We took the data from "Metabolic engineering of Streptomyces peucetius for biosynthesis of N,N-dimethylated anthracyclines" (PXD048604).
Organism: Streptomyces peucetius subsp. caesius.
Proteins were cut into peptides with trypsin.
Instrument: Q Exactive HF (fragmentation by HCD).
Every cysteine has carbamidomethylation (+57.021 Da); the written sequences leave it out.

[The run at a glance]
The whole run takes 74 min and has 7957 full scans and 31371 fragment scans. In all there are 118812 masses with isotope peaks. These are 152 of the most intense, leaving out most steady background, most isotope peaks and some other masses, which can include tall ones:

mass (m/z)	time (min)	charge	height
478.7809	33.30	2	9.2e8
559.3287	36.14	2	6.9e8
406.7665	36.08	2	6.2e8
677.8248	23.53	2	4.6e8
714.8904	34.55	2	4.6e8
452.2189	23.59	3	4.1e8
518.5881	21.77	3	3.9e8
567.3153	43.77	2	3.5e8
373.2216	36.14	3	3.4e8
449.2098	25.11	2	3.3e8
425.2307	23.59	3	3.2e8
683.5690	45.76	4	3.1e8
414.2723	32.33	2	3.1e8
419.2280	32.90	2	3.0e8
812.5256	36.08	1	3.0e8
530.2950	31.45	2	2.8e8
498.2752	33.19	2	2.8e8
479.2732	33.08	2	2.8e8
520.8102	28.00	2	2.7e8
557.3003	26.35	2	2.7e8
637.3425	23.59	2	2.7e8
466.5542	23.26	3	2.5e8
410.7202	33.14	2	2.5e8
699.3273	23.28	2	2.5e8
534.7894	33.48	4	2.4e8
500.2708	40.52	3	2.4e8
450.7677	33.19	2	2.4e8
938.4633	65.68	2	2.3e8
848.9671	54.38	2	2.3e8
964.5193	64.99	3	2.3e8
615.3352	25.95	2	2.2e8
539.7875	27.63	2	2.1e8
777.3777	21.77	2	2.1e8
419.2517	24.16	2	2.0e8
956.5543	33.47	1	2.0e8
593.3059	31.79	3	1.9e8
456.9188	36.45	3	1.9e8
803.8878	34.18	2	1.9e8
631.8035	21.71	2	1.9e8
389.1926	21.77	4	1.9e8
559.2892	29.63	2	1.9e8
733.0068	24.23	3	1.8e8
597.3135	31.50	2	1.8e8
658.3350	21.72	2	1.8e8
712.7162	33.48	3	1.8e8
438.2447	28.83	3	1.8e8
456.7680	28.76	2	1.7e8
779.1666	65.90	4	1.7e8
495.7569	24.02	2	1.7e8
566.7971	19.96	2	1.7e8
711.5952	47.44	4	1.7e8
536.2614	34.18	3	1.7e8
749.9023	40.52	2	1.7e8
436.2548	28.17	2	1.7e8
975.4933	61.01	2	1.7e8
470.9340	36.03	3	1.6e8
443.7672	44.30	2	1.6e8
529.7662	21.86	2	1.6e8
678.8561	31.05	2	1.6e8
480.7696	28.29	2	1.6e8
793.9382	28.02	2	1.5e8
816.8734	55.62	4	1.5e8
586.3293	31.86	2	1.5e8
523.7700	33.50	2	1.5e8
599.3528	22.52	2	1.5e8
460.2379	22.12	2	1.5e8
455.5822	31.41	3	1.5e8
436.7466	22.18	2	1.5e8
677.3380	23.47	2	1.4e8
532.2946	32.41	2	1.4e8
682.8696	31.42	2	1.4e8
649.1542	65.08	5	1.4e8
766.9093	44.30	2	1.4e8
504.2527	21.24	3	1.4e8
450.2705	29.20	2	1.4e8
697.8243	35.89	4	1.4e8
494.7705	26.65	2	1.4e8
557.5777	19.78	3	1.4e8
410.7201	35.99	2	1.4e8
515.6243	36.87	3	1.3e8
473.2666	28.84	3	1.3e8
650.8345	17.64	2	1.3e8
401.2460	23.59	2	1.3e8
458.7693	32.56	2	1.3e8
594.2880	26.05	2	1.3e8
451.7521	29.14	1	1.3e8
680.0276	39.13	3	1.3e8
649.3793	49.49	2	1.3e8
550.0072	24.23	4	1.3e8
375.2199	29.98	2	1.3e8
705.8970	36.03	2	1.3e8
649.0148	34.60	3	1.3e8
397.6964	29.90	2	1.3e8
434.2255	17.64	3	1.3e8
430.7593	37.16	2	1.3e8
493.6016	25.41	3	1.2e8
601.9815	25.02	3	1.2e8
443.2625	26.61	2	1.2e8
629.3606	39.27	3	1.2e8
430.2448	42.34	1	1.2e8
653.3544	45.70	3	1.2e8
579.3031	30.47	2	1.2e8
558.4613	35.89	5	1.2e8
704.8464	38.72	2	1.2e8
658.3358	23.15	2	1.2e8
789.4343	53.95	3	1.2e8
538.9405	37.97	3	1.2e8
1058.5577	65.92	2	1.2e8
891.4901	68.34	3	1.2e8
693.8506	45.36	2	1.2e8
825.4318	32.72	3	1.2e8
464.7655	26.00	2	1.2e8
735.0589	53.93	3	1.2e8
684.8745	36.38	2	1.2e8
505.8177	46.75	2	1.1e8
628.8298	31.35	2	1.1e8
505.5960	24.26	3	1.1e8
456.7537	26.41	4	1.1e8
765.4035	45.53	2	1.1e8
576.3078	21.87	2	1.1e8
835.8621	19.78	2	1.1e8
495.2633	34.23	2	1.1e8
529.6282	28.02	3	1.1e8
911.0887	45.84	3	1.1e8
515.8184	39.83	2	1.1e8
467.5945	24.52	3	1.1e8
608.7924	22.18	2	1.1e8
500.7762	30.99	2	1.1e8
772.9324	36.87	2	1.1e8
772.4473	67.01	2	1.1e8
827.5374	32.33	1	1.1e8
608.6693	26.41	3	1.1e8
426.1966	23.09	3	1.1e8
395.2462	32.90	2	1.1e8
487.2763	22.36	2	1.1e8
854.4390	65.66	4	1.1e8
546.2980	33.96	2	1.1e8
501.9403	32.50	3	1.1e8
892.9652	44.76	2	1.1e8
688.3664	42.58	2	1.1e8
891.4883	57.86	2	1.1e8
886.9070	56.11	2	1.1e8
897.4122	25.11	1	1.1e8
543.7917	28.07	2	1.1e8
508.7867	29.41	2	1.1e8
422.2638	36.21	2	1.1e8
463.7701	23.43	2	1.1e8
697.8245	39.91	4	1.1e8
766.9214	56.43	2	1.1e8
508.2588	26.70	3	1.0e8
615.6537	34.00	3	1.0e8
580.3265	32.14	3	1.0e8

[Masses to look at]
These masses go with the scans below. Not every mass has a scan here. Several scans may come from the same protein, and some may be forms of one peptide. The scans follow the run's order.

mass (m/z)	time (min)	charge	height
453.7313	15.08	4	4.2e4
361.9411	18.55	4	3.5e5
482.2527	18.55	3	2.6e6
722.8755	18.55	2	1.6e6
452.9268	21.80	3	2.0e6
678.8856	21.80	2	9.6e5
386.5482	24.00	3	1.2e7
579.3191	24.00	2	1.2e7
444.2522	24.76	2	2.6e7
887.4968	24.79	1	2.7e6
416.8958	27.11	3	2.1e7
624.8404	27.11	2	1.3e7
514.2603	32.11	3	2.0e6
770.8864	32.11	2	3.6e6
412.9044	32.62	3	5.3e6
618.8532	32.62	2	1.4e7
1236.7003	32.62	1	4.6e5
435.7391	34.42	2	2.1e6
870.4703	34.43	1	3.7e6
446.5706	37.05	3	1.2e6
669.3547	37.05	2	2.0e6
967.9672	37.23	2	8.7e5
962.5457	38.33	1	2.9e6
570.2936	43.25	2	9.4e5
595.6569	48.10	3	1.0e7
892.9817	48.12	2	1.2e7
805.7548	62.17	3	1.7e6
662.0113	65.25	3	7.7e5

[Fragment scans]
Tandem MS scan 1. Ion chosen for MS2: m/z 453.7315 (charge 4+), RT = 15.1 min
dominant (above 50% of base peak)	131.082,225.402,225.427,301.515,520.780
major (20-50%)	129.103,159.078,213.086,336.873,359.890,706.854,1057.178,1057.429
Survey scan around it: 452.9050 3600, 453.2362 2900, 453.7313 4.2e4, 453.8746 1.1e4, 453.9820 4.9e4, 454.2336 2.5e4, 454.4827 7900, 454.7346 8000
Candidates: {"SAGSPDEKPAGGRGAGAAGAK": 0.60}
Peak labels:
m/z 520.780: y_13²⁺
m/z 706.854: y_16²⁺
m/z 159.078: b_2
m/z 129.103: y_1-H2O
m/z 131.082: a_2

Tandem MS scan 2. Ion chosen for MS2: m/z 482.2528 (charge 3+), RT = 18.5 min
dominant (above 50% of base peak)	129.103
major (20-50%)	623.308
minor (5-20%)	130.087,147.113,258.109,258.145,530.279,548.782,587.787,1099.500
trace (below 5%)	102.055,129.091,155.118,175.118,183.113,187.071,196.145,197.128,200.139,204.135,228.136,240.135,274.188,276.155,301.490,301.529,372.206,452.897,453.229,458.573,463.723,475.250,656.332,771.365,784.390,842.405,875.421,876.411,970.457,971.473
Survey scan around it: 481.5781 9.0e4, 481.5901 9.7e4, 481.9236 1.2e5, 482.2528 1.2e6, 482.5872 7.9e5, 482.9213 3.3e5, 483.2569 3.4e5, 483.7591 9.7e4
Candidates: {"AKADALERDAQEK": 0.99}
Protein: Cell wall synthesis protein Wag31 (OGH68_09060, A0ABY6I4E7)
Peak labels:
m/z 147.113: y_1
m/z 276.155: y_2
m/z 475.250: y_4
m/z 875.421: y_7
m/z 530.279: y_9²⁺
m/z 587.787: y_10²⁺
m/z 623.308: y_11²⁺
m/z 458.573: y_12³⁺
m/z 200.139: b_2
m/z 129.103: y_1-H2O
m/z 130.087: y_1-NH3
m/z 258.145: y_2-H2O
m/z 971.473: y_8-NH3
m/z 183.113: b_2-NH3
m/z 258.109: int(ADA)
m/z 102.055: Imm-E

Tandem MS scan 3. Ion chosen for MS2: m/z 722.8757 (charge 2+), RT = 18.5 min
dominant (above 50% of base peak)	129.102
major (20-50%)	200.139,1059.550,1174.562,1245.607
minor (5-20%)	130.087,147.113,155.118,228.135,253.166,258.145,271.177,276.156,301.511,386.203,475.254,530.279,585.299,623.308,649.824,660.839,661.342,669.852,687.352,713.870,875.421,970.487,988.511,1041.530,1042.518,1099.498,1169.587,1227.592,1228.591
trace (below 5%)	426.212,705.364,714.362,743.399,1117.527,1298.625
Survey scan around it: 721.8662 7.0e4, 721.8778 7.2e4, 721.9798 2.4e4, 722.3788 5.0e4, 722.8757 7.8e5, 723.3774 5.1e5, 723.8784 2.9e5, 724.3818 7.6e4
The same neutral mass as scan 2, in a different charge state and at about the same time. The peaks in common include that scan's b_2, y_1, y_2, y_4, y_7, y_9²⁺ and y_11²⁺.
Candidates: {"AKADALERDAQEK": 0.99}
Protein: Cell wall synthesis protein Wag31 (OGH68_09060, A0ABY6I4E7)
Peak labels:
m/z 147.113: y_1
m/z 276.156: y_2
m/z 475.254: y_4
m/z 875.421: y_7
m/z 988.511: y_8
m/z 1059.550: y_9
m/z 530.279: y_9²⁺
m/z 1174.562: y_10
m/z 1245.607: y_11
m/z 623.308: y_11²⁺
m/z 687.352: y_12²⁺
m/z 200.139: b_2
m/z 271.177: b_3
m/z 386.203: b_4
m/z 970.487: b_9
m/z 1041.530: b_10
m/z 1169.587: b_11
m/z 585.299: b_11²⁺
m/z 1298.625: b_12
m/z 649.824: b_12²⁺
m/z 129.102: y_1-H2O
m/z 130.087: y_1-NH3
m/z 258.145: y_2-H2O
m/z 1042.518: y_9-NH3
m/z 1227.592: y_11-H2O
m/z 1228.591: y_11-NH3
m/z 253.166: b_3-H2O
m/z 713.870: parent-H2O²⁺
m/z 714.362: parent-NH3²⁺

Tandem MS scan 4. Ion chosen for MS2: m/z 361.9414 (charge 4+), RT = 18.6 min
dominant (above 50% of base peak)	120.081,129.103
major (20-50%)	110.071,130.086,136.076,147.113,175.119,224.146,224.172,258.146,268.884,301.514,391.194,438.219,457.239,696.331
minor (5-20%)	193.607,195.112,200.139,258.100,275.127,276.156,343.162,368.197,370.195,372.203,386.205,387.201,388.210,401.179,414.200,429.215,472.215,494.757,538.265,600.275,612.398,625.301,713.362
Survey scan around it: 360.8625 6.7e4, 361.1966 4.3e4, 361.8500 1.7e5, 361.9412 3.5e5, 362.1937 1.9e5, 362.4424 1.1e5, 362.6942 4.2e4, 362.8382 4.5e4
The same neutral mass as scan 2, in a different charge state and at about the same time. Shared peaks include scan 2's b_2, y_1 and y_2.
Candidates: {"AKADALERDAQEK": 0.99}
Protein: Cell wall synthesis protein Wag31 (OGH68_09060, A0ABY6I4E7)
Peak labels:
m/z 147.113: y_1
m/z 276.156: y_2
m/z 438.219: y_7²⁺
m/z 494.757: y_8²⁺
m/z 200.139: b_2
m/z 386.205: b_4
m/z 193.607: b_4²⁺
m/z 457.239: b_5
m/z 129.103: y_1-H2O
m/z 130.086: y_1-NH3
m/z 258.146: y_2-H2O
m/z 429.215: y_7-H2O²⁺
m/z 368.197: b_4-H2O
m/z 401.179: int(ERD)
m/z 472.215: int(ERDA)
Likely also present: LHHASFTDR, charge 3, m/z 361.85; its peaks: y_1 175.119, b_3 388.210, y_3 391.194, y_4 538.265, y_6 696.331

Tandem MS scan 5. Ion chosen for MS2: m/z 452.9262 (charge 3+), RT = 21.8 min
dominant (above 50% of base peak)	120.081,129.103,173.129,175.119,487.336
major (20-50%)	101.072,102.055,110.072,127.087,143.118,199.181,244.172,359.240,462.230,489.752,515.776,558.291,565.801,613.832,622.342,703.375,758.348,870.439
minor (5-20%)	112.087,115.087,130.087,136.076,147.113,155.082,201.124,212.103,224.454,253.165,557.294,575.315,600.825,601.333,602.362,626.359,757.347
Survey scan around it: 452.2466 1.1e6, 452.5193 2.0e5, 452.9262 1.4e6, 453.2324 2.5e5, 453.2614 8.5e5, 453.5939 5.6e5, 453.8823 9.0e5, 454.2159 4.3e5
Candidates: {"LLRENEDLRAK": 0.99}
Protein: Cell wall synthesis protein Wag31 (OGH68_09060, A0ABY6I4E7)
Peak labels:
m/z 147.113: y_1
m/z 487.336: y_4
m/z 244.172: y_4²⁺
m/z 602.362: y_5
m/z 565.801: y_9²⁺
m/z 622.342: y_10²⁺
m/z 626.359: b_5
m/z 870.439: b_7
m/z 129.103: y_1-H2O
m/z 130.087: y_1-NH3
m/z 201.124: y_2-NH3
m/z 613.832: y_10-NH3²⁺
m/z 199.181: a_2
m/z 102.055: Imm-E
m/z 112.087: Imm-R-NH3

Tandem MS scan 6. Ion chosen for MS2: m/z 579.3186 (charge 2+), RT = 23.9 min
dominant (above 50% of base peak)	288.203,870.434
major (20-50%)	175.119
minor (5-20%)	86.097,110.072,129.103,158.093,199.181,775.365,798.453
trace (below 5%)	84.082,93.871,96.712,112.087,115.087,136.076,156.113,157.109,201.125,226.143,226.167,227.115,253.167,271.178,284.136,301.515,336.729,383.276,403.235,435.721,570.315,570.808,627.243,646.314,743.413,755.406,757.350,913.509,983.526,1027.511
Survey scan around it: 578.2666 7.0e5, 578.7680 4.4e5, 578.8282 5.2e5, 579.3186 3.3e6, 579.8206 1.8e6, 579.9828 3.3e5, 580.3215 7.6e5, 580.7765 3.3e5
Compared with scan 5, the neutral mass is about 199.13 Da lighter. Shared peaks include scan 5's b_7. Shifted by that mass: that scan's y_4 to 288.203 (y_2 here), y_5 to 403.235 (y_3 here).
Candidates: {"LLRENEDLR": 0.99}
Protein: Cell wall synthesis protein Wag31 (OGH68_09060, A0ABY6I4E7)
Peak labels:
m/z 175.119: y_1
m/z 288.203: y_2
m/z 403.235: y_3
m/z 646.314: y_5
m/z 775.365: y_6
m/z 383.276: b_3
m/z 755.406: b_6
m/z 870.434: b_7
m/z 435.721: b_7²⁺
m/z 983.526: b_8
m/z 157.109: y_1-H2O
m/z 158.093: y_1-NH3
m/z 271.178: y_2-NH3
m/z 757.350: y_6-H2O
m/z 1027.511: y_8-NH3
m/z 199.181: a_2
m/z 570.315: parent-H2O²⁺
m/z 570.808: parent-NH3²⁺
m/z 86.097: Imm-L/I
m/z 112.087: Imm-R-NH3

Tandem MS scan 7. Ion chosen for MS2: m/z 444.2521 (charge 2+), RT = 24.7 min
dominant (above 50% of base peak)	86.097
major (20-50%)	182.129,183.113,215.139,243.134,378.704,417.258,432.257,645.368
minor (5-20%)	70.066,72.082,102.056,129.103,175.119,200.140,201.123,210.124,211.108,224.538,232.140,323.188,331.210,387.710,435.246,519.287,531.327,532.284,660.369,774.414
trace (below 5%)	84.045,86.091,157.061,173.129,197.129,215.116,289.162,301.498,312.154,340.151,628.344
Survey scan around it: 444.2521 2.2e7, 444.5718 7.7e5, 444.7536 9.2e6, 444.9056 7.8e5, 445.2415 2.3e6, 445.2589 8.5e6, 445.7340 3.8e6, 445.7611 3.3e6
Candidates: {"QVEVTVGR": 0.99}
Peak labels:
m/z 175.119: y_1
m/z 232.140: y_2
m/z 331.210: y_3
m/z 432.257: y_4
m/z 531.327: y_5
m/z 660.369: y_6
m/z 215.116: y_2-NH3
m/z 210.124: b_2-H2O
m/z 211.108: b_2-NH3
m/z 340.151: b_3-NH3
m/z 200.140: a_2
m/z 435.246: parent-H2O²⁺
m/z 72.082: Imm-V
m/z 84.045: Imm-E-H2O
m/z 102.056: Imm-E

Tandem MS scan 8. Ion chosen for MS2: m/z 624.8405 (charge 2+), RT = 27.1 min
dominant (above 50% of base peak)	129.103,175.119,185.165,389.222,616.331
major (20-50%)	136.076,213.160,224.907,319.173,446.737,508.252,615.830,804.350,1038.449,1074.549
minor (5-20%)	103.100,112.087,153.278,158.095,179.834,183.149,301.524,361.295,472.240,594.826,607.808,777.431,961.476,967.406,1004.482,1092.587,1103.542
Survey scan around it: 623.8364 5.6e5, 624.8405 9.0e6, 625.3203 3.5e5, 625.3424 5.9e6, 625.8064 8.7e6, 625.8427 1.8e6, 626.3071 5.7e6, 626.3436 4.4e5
Candidates: {"KVEDLRGFER": 0.90}
Protein: Cell wall synthesis protein Wag31 (OGH68_09060, A0ABY6I4E7)
Peak labels:
m/z 175.119: y_1
m/z 508.252: y_4
m/z 777.431: y_6
m/z 389.222: y_6²⁺
m/z 446.737: y_7²⁺
m/z 472.240: b_4
m/z 1074.549: b_9
m/z 158.095: y_1-NH3
m/z 1004.482: y_8-NH3
m/z 1103.542: y_9-NH3
m/z 615.830: parent-H2O²⁺
m/z 616.331: parent-NH3²⁺
m/z 112.087: Imm-R-NH3

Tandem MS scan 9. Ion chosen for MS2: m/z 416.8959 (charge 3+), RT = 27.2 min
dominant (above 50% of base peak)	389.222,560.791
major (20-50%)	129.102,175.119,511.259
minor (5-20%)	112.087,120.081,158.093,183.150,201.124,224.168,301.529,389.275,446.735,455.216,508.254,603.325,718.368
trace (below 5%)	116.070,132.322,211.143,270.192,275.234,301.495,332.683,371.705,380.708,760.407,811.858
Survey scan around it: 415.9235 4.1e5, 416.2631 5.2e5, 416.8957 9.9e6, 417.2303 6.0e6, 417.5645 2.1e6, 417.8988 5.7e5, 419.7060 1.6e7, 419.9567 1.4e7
The same neutral mass as scan 8, in a different charge state and at about the same time. Recurring here: scan 8's y_1, y_4, y_6²⁺ and y_7²⁺.
Candidates: {"KVEDLRGFER": 0.99}
Protein: Cell wall synthesis protein Wag31 (OGH68_09060, A0ABY6I4E7)
Peak labels:
m/z 175.119: y_1
m/z 508.254: y_4
m/z 332.683: y_5²⁺
m/z 389.222: y_6²⁺
m/z 446.735: y_7²⁺
m/z 511.259: y_8²⁺
m/z 560.791: y_9²⁺
m/z 158.093: y_1-NH3
m/z 760.407: y_6-NH3
m/z 380.708: y_6-NH3²⁺
m/z 211.143: b_2-NH3
m/z 455.216: b_4-NH3
m/z 270.192: int(LR)
m/z 112.087: Imm-R-NH3
m/z 120.081: Imm-F

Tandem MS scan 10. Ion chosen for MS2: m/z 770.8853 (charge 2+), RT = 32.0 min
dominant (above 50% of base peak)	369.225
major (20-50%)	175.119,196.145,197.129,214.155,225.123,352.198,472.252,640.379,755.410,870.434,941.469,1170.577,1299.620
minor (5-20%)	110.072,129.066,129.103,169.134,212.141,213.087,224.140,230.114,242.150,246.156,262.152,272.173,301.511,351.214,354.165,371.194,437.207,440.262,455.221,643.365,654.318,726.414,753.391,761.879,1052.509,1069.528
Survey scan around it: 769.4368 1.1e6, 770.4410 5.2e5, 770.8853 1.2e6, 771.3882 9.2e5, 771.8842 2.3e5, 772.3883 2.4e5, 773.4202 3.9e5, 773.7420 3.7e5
Candidates: {"QLETQADDSLAPPR": 0.99}
Protein: Cell wall synthesis protein Wag31 (OGH68_09060, A0ABY6I4E7)
Peak labels:
m/z 175.119: y_1
m/z 272.173: y_2
m/z 369.225: y_3
m/z 440.262: y_4
m/z 640.379: y_6
m/z 755.410: y_7
m/z 870.434: y_8
m/z 941.469: y_9
m/z 1069.528: y_10
m/z 1170.577: y_11
m/z 1299.620: y_12
m/z 242.150: b_2
m/z 371.194: b_3
m/z 351.214: y_3-H2O
m/z 352.198: y_3-NH3
m/z 1052.509: y_10-NH3
m/z 224.140: b_2-H2O
m/z 225.123: b_2-NH3
m/z 354.165: b_3-NH3
m/z 214.155: a_2
m/z 761.879: parent-H2O²⁺
m/z 230.114: int(TQ)

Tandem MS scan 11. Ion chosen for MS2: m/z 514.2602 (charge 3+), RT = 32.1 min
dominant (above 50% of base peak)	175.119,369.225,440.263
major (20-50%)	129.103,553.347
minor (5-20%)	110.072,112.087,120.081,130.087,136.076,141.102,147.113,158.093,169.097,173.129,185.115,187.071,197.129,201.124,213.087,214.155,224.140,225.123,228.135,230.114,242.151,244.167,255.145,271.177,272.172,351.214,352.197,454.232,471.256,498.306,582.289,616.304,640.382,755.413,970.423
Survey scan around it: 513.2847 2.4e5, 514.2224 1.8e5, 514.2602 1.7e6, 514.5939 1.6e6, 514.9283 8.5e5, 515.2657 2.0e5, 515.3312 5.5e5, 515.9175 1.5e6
The same neutral mass as scan 10, in a different charge state and at about the same time. Shared peaks include that scan's b_2, y_1, y_2, y_3, y_4, y_6 and y_7.
Candidates: {"QLETQADDSLAPPR": 0.99}
Protein: Cell wall synthesis protein Wag31 (OGH68_09060, A0ABY6I4E7)
Peak labels:
m/z 175.119: y_1
m/z 272.172: y_2
m/z 369.225: y_3
m/z 185.115: y_3²⁺
m/z 440.263: y_4
m/z 553.347: y_5
m/z 640.382: y_6
m/z 755.413: y_7
m/z 242.151: b_2
m/z 158.093: y_1-NH3
m/z 255.145: y_2-NH3
m/z 351.214: y_3-H2O
m/z 352.197: y_3-NH3
m/z 224.140: b_2-H2O
m/z 225.123: b_2-NH3
m/z 454.232: b_4-H2O
m/z 582.289: b_5-H2O
m/z 214.155: a_2
m/z 141.102: int(AP-CO)
m/z 169.097: int(AP)
m/z 173.129: int(SL-CO)
m/z 187.071: int(AD)
m/z 201.124: int(SL)
m/z 230.114: int(TQ)
m/z 112.087: Imm-R-NH3

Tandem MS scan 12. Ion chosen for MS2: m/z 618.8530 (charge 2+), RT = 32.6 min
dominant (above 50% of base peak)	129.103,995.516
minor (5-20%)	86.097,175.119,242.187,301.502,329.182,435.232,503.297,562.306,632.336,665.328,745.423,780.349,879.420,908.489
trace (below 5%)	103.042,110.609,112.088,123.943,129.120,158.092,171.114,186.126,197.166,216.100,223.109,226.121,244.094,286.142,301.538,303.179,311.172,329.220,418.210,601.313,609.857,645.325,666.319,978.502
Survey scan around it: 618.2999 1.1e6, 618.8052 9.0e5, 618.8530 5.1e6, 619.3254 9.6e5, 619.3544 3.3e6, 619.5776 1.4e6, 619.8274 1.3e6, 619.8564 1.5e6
Candidates: {"LKSYLESQLR": 0.99}
Protein: Cell wall synthesis protein Wag31 (OGH68_09060, A0ABY6I4E7)
Peak labels:
m/z 175.119: y_1
m/z 503.297: y_4
m/z 632.336: y_5
m/z 745.423: y_6
m/z 908.489: y_7
m/z 995.516: y_8
m/z 562.306: y_9²⁺
m/z 242.187: b_2
m/z 329.220: b_3
m/z 158.092: y_1-NH3
m/z 978.502: y_8-NH3
m/z 609.857: parent-H2O²⁺
m/z 216.100: int(SQ)
m/z 311.172: int(SQL-H2O)
m/z 329.182: int(SQL)
m/z 86.097: Imm-L/I
m/z 112.088: Imm-R-NH3

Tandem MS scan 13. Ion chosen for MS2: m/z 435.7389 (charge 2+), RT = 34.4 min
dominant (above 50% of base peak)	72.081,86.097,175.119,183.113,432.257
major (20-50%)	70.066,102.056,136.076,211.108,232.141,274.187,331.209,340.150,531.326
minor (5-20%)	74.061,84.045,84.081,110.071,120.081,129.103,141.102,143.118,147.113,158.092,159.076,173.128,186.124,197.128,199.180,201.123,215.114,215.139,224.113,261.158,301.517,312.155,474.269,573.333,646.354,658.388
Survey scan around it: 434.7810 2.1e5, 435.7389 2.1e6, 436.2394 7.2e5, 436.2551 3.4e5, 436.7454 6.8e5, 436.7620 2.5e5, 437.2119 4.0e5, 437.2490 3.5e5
Relative to scan 7, the neutral mass is about 17.03 Da lighter. Shared peaks include scan 7's y_1, y_2, y_3, y_4 and y_5.
Candidates: {"[-17.0265]-QVEVTVGR": 0.99}
Peak labels:
m/z 175.119: y_1
m/z 232.141: y_2
m/z 331.209: y_3
m/z 432.257: y_4
m/z 531.326: y_5
m/z 211.108: b_2
m/z 340.150: b_3
m/z 158.092: y_1-NH3
m/z 215.114: y_2-NH3
m/z 84.045: a_1
m/z 183.113: a_2
m/z 312.155: a_3
m/z 173.128: int(VT-CO)
m/z 201.123: int(VT)
m/z 72.081: Imm-V
m/z 74.061: Imm-T
m/z 102.056: Imm-E

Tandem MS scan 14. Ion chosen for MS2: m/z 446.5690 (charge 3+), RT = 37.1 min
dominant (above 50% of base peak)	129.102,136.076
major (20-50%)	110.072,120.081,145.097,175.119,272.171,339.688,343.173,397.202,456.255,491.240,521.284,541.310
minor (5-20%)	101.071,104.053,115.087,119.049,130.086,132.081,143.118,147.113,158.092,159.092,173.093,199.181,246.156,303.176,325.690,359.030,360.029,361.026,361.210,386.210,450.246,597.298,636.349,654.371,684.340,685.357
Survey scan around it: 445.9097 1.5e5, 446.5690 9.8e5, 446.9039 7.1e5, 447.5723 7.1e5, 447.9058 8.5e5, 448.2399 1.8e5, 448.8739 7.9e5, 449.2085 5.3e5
Candidates: {"RADLPTYAFQR": 0.90}
Peak labels:
m/z 175.119: y_1
m/z 303.176: y_2
m/z 450.246: y_3
m/z 521.284: y_4
m/z 684.340: y_5
m/z 343.173: b_3
m/z 456.255: b_4
m/z 158.092: y_1-NH3
m/z 636.349: b_6-H2O
m/z 101.071: Imm-Q
m/z 120.081: Imm-F
m/z 136.076: Imm-Y

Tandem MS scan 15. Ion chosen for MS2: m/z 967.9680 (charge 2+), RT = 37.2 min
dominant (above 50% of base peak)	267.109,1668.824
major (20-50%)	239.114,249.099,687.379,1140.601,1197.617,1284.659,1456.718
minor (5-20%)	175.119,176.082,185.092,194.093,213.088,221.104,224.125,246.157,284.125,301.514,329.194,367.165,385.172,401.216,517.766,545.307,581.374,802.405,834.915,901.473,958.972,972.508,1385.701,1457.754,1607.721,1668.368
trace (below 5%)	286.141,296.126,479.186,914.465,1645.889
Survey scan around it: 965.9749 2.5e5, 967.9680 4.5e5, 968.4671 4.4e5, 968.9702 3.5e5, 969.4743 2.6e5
Candidates: {"HEPDATSGPAAVDAAVAEAR": 0.99}
Peak labels:
m/z 175.119: y_1
m/z 246.157: y_2
m/z 545.307: y_5
m/z 687.379: y_7
m/z 802.405: y_8
m/z 901.473: y_9
m/z 972.508: y_10
m/z 1140.601: y_12
m/z 1197.617: y_13
m/z 1284.659: y_14
m/z 1385.701: y_15
m/z 1668.824: y_18
m/z 834.915: y_18²⁺
m/z 267.109: b_2
m/z 479.186: b_4
m/z 249.099: b_2-H2O
m/z 239.114: a_2
m/z 958.972: parent-H2O²⁺
m/z 185.092: int(PD-CO)
m/z 213.088: int(PD)
m/z 284.125: int(PDA)
m/z 286.141: int(AVD)
m/z 385.172: int(PDAT)

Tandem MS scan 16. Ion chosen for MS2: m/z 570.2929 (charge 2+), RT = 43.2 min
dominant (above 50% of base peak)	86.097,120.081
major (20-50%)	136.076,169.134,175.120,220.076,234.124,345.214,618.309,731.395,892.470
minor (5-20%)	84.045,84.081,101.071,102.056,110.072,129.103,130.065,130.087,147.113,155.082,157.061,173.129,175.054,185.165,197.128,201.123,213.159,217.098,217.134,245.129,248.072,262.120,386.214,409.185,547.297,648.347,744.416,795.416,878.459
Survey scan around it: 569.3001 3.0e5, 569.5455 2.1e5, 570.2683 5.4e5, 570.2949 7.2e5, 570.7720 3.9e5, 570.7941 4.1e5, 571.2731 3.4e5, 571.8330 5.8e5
Candidates: {"NFFLGSEPTK": 0.99}
Peak labels:
m/z 147.113: y_1
m/z 345.214: y_3
m/z 618.309: y_6
m/z 731.395: y_7
m/z 878.459: y_8
m/z 262.120: b_2
m/z 409.185: b_3
m/z 129.103: y_1-H2O
m/z 130.087: y_1-NH3
m/z 234.124: a_2
m/z 84.045: Imm-E-H2O
m/z 84.081: Imm-K-NH3
m/z 86.097: Imm-L/I
m/z 102.056: Imm-E
m/z 120.081: Imm-F

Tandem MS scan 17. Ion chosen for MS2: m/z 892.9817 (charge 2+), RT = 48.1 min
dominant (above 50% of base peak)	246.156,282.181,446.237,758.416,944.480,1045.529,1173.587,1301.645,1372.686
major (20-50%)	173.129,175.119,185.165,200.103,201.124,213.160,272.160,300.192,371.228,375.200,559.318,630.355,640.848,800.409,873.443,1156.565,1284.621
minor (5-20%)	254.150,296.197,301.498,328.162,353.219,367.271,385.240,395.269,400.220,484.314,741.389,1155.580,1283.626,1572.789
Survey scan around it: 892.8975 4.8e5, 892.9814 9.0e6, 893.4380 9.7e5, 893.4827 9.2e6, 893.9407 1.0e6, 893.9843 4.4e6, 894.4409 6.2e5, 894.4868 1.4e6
Candidates: {"VLSLAQQTADQAIAEAR": 0.99}
Protein: Cell wall synthesis protein Wag31 (OGH68_09060, A0ABY6I4E7)
Peak labels:
m/z 175.119: y_1
m/z 246.156: y_2
m/z 375.200: y_3
m/z 446.237: y_4
m/z 559.318: y_5
m/z 630.355: y_6
m/z 758.416: y_7
m/z 873.443: y_8
m/z 944.480: y_9
m/z 1045.529: y_10
m/z 1173.587: y_11
m/z 1301.645: y_12
m/z 1372.686: y_13
m/z 1572.789: y_15
m/z 213.160: b_2
m/z 300.192: b_3
m/z 484.314: b_5
m/z 741.389: y_7-NH3
m/z 1156.565: y_11-NH3
m/z 1283.626: y_12-H2O
m/z 1284.621: y_12-NH3
m/z 282.181: b_3-H2O
m/z 395.269: b_4-H2O
m/z 185.165: a_2
m/z 173.129: int(LS-CO)
m/z 200.103: int(AQ)
m/z 201.124: int(LS)
m/z 254.150: int(SLA-H2O)
m/z 272.160: int(SLA)
m/z 328.162: int(AQQ)
m/z 400.220: int(SLAQ)

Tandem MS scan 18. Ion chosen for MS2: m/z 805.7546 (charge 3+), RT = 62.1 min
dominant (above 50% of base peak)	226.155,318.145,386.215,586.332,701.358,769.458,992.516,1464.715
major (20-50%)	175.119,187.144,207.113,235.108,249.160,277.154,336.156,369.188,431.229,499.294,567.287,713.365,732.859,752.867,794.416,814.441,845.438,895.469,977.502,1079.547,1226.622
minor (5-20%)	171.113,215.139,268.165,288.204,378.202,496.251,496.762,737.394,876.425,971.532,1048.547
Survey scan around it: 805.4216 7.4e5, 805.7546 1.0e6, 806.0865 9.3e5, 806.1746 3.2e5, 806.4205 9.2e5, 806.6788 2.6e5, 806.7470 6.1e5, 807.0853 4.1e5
Candidates: {"YATLYLPKPGFDAYLDSLPGGR as its M+1 isotope": 0.99}
Peak labels:
m/z 175.119: y_1
m/z 386.215: y_4
m/z 499.294: y_5
m/z 586.332: y_6
m/z 701.358: y_7
m/z 814.441: y_8
m/z 977.502: y_9
m/z 1048.547: y_10
m/z 1464.715: y_14
m/z 732.859: y_14²⁺
m/z 845.438: y_16²⁺
m/z 235.108: b_2
m/z 336.156: b_3
m/z 369.188: y_4-NH3
m/z 318.145: b_3-H2O
m/z 431.229: b_4-H2O
m/z 207.113: a_2
m/z 187.144: int(TL-CO)
m/z 215.139: int(TL)
m/z 226.155: int(PK)
m/z 249.160: int(LY-CO)
m/z 268.165: int(LPG)
m/z 277.154: int(LY)
m/z 378.202: int(TLY)

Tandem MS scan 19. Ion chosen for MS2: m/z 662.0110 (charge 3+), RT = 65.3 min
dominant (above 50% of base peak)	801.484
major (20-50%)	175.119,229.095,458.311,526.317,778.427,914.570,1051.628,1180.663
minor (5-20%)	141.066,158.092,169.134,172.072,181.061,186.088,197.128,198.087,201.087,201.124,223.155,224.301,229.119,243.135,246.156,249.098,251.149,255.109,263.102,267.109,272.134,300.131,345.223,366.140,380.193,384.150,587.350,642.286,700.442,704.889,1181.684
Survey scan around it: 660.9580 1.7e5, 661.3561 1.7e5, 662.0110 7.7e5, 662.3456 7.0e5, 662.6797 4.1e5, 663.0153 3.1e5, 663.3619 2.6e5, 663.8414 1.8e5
Candidates: unknown

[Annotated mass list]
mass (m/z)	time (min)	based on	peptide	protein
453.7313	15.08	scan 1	SAGSPDEKPAGGRGAGAAGAK (uncertain)	-
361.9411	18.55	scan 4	AKADALERDAQEK	Cell wall synthesis protein Wag31 (A0ABY6I4E7)
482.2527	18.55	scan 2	AKADALERDAQEK	Cell wall synthesis protein Wag31 (A0ABY6I4E7)
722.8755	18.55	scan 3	AKADALERDAQEK	Cell wall synthesis protein Wag31 (A0ABY6I4E7)
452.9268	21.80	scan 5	LLRENEDLRAK	Cell wall synthesis protein Wag31 (A0ABY6I4E7)
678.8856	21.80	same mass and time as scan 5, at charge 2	LLRENEDLRAK	Cell wall synthesis protein Wag31 (A0ABY6I4E7)
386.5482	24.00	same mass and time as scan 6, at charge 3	LLRENEDLR	Cell wall synthesis protein Wag31 (A0ABY6I4E7)
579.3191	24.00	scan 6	LLRENEDLR	Cell wall synthesis protein Wag31 (A0ABY6I4E7)
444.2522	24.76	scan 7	QVEVTVGR	-
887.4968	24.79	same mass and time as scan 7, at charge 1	QVEVTVGR	-
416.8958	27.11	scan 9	KVEDLRGFER	Cell wall synthesis protein Wag31 (A0ABY6I4E7)
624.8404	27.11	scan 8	KVEDLRGFER	Cell wall synthesis protein Wag31 (A0ABY6I4E7)
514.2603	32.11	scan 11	QLETQADDSLAPPR	Cell wall synthesis protein Wag31 (A0ABY6I4E7)
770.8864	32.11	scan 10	QLETQADDSLAPPR	Cell wall synthesis protein Wag31 (A0ABY6I4E7)
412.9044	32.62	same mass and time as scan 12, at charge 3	LKSYLESQLR	Cell wall synthesis protein Wag31 (A0ABY6I4E7)
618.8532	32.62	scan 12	LKSYLESQLR	Cell wall synthesis protein Wag31 (A0ABY6I4E7)
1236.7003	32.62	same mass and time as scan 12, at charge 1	LKSYLESQLR	Cell wall synthesis protein Wag31 (A0ABY6I4E7)
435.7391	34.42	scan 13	[-17.0265]-QVEVTVGR	-
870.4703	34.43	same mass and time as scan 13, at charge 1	[-17.0265]-QVEVTVGR	-
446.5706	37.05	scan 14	RADLPTYAFQR	-
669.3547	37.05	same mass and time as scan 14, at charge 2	RADLPTYAFQR	-
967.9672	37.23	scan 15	HEPDATSGPAAVDAAVAEAR	-
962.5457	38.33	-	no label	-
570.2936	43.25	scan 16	NFFLGSEPTK	-
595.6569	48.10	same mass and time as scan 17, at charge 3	VLSLAQQTADQAIAEAR	Cell wall synthesis protein Wag31 (A0ABY6I4E7)
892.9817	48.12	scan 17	VLSLAQQTADQAIAEAR	Cell wall synthesis protein Wag31 (A0ABY6I4E7)
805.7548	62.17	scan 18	YATLYLPKPGFDAYLDSLPGGR as its M+1 isotope	-
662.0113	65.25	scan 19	no label	-

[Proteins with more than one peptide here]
- Scans 2, 3, 4, 5, 6, 8, 9, 10, 11, 12 and 17: 7 peptides of Cell wall synthesis protein Wag31 (OGH68_09060, A0ABY6I4E7). These scans cover residues 41-51, 187-203, 226-238, 256-265 and 271-294 of its 380 residues.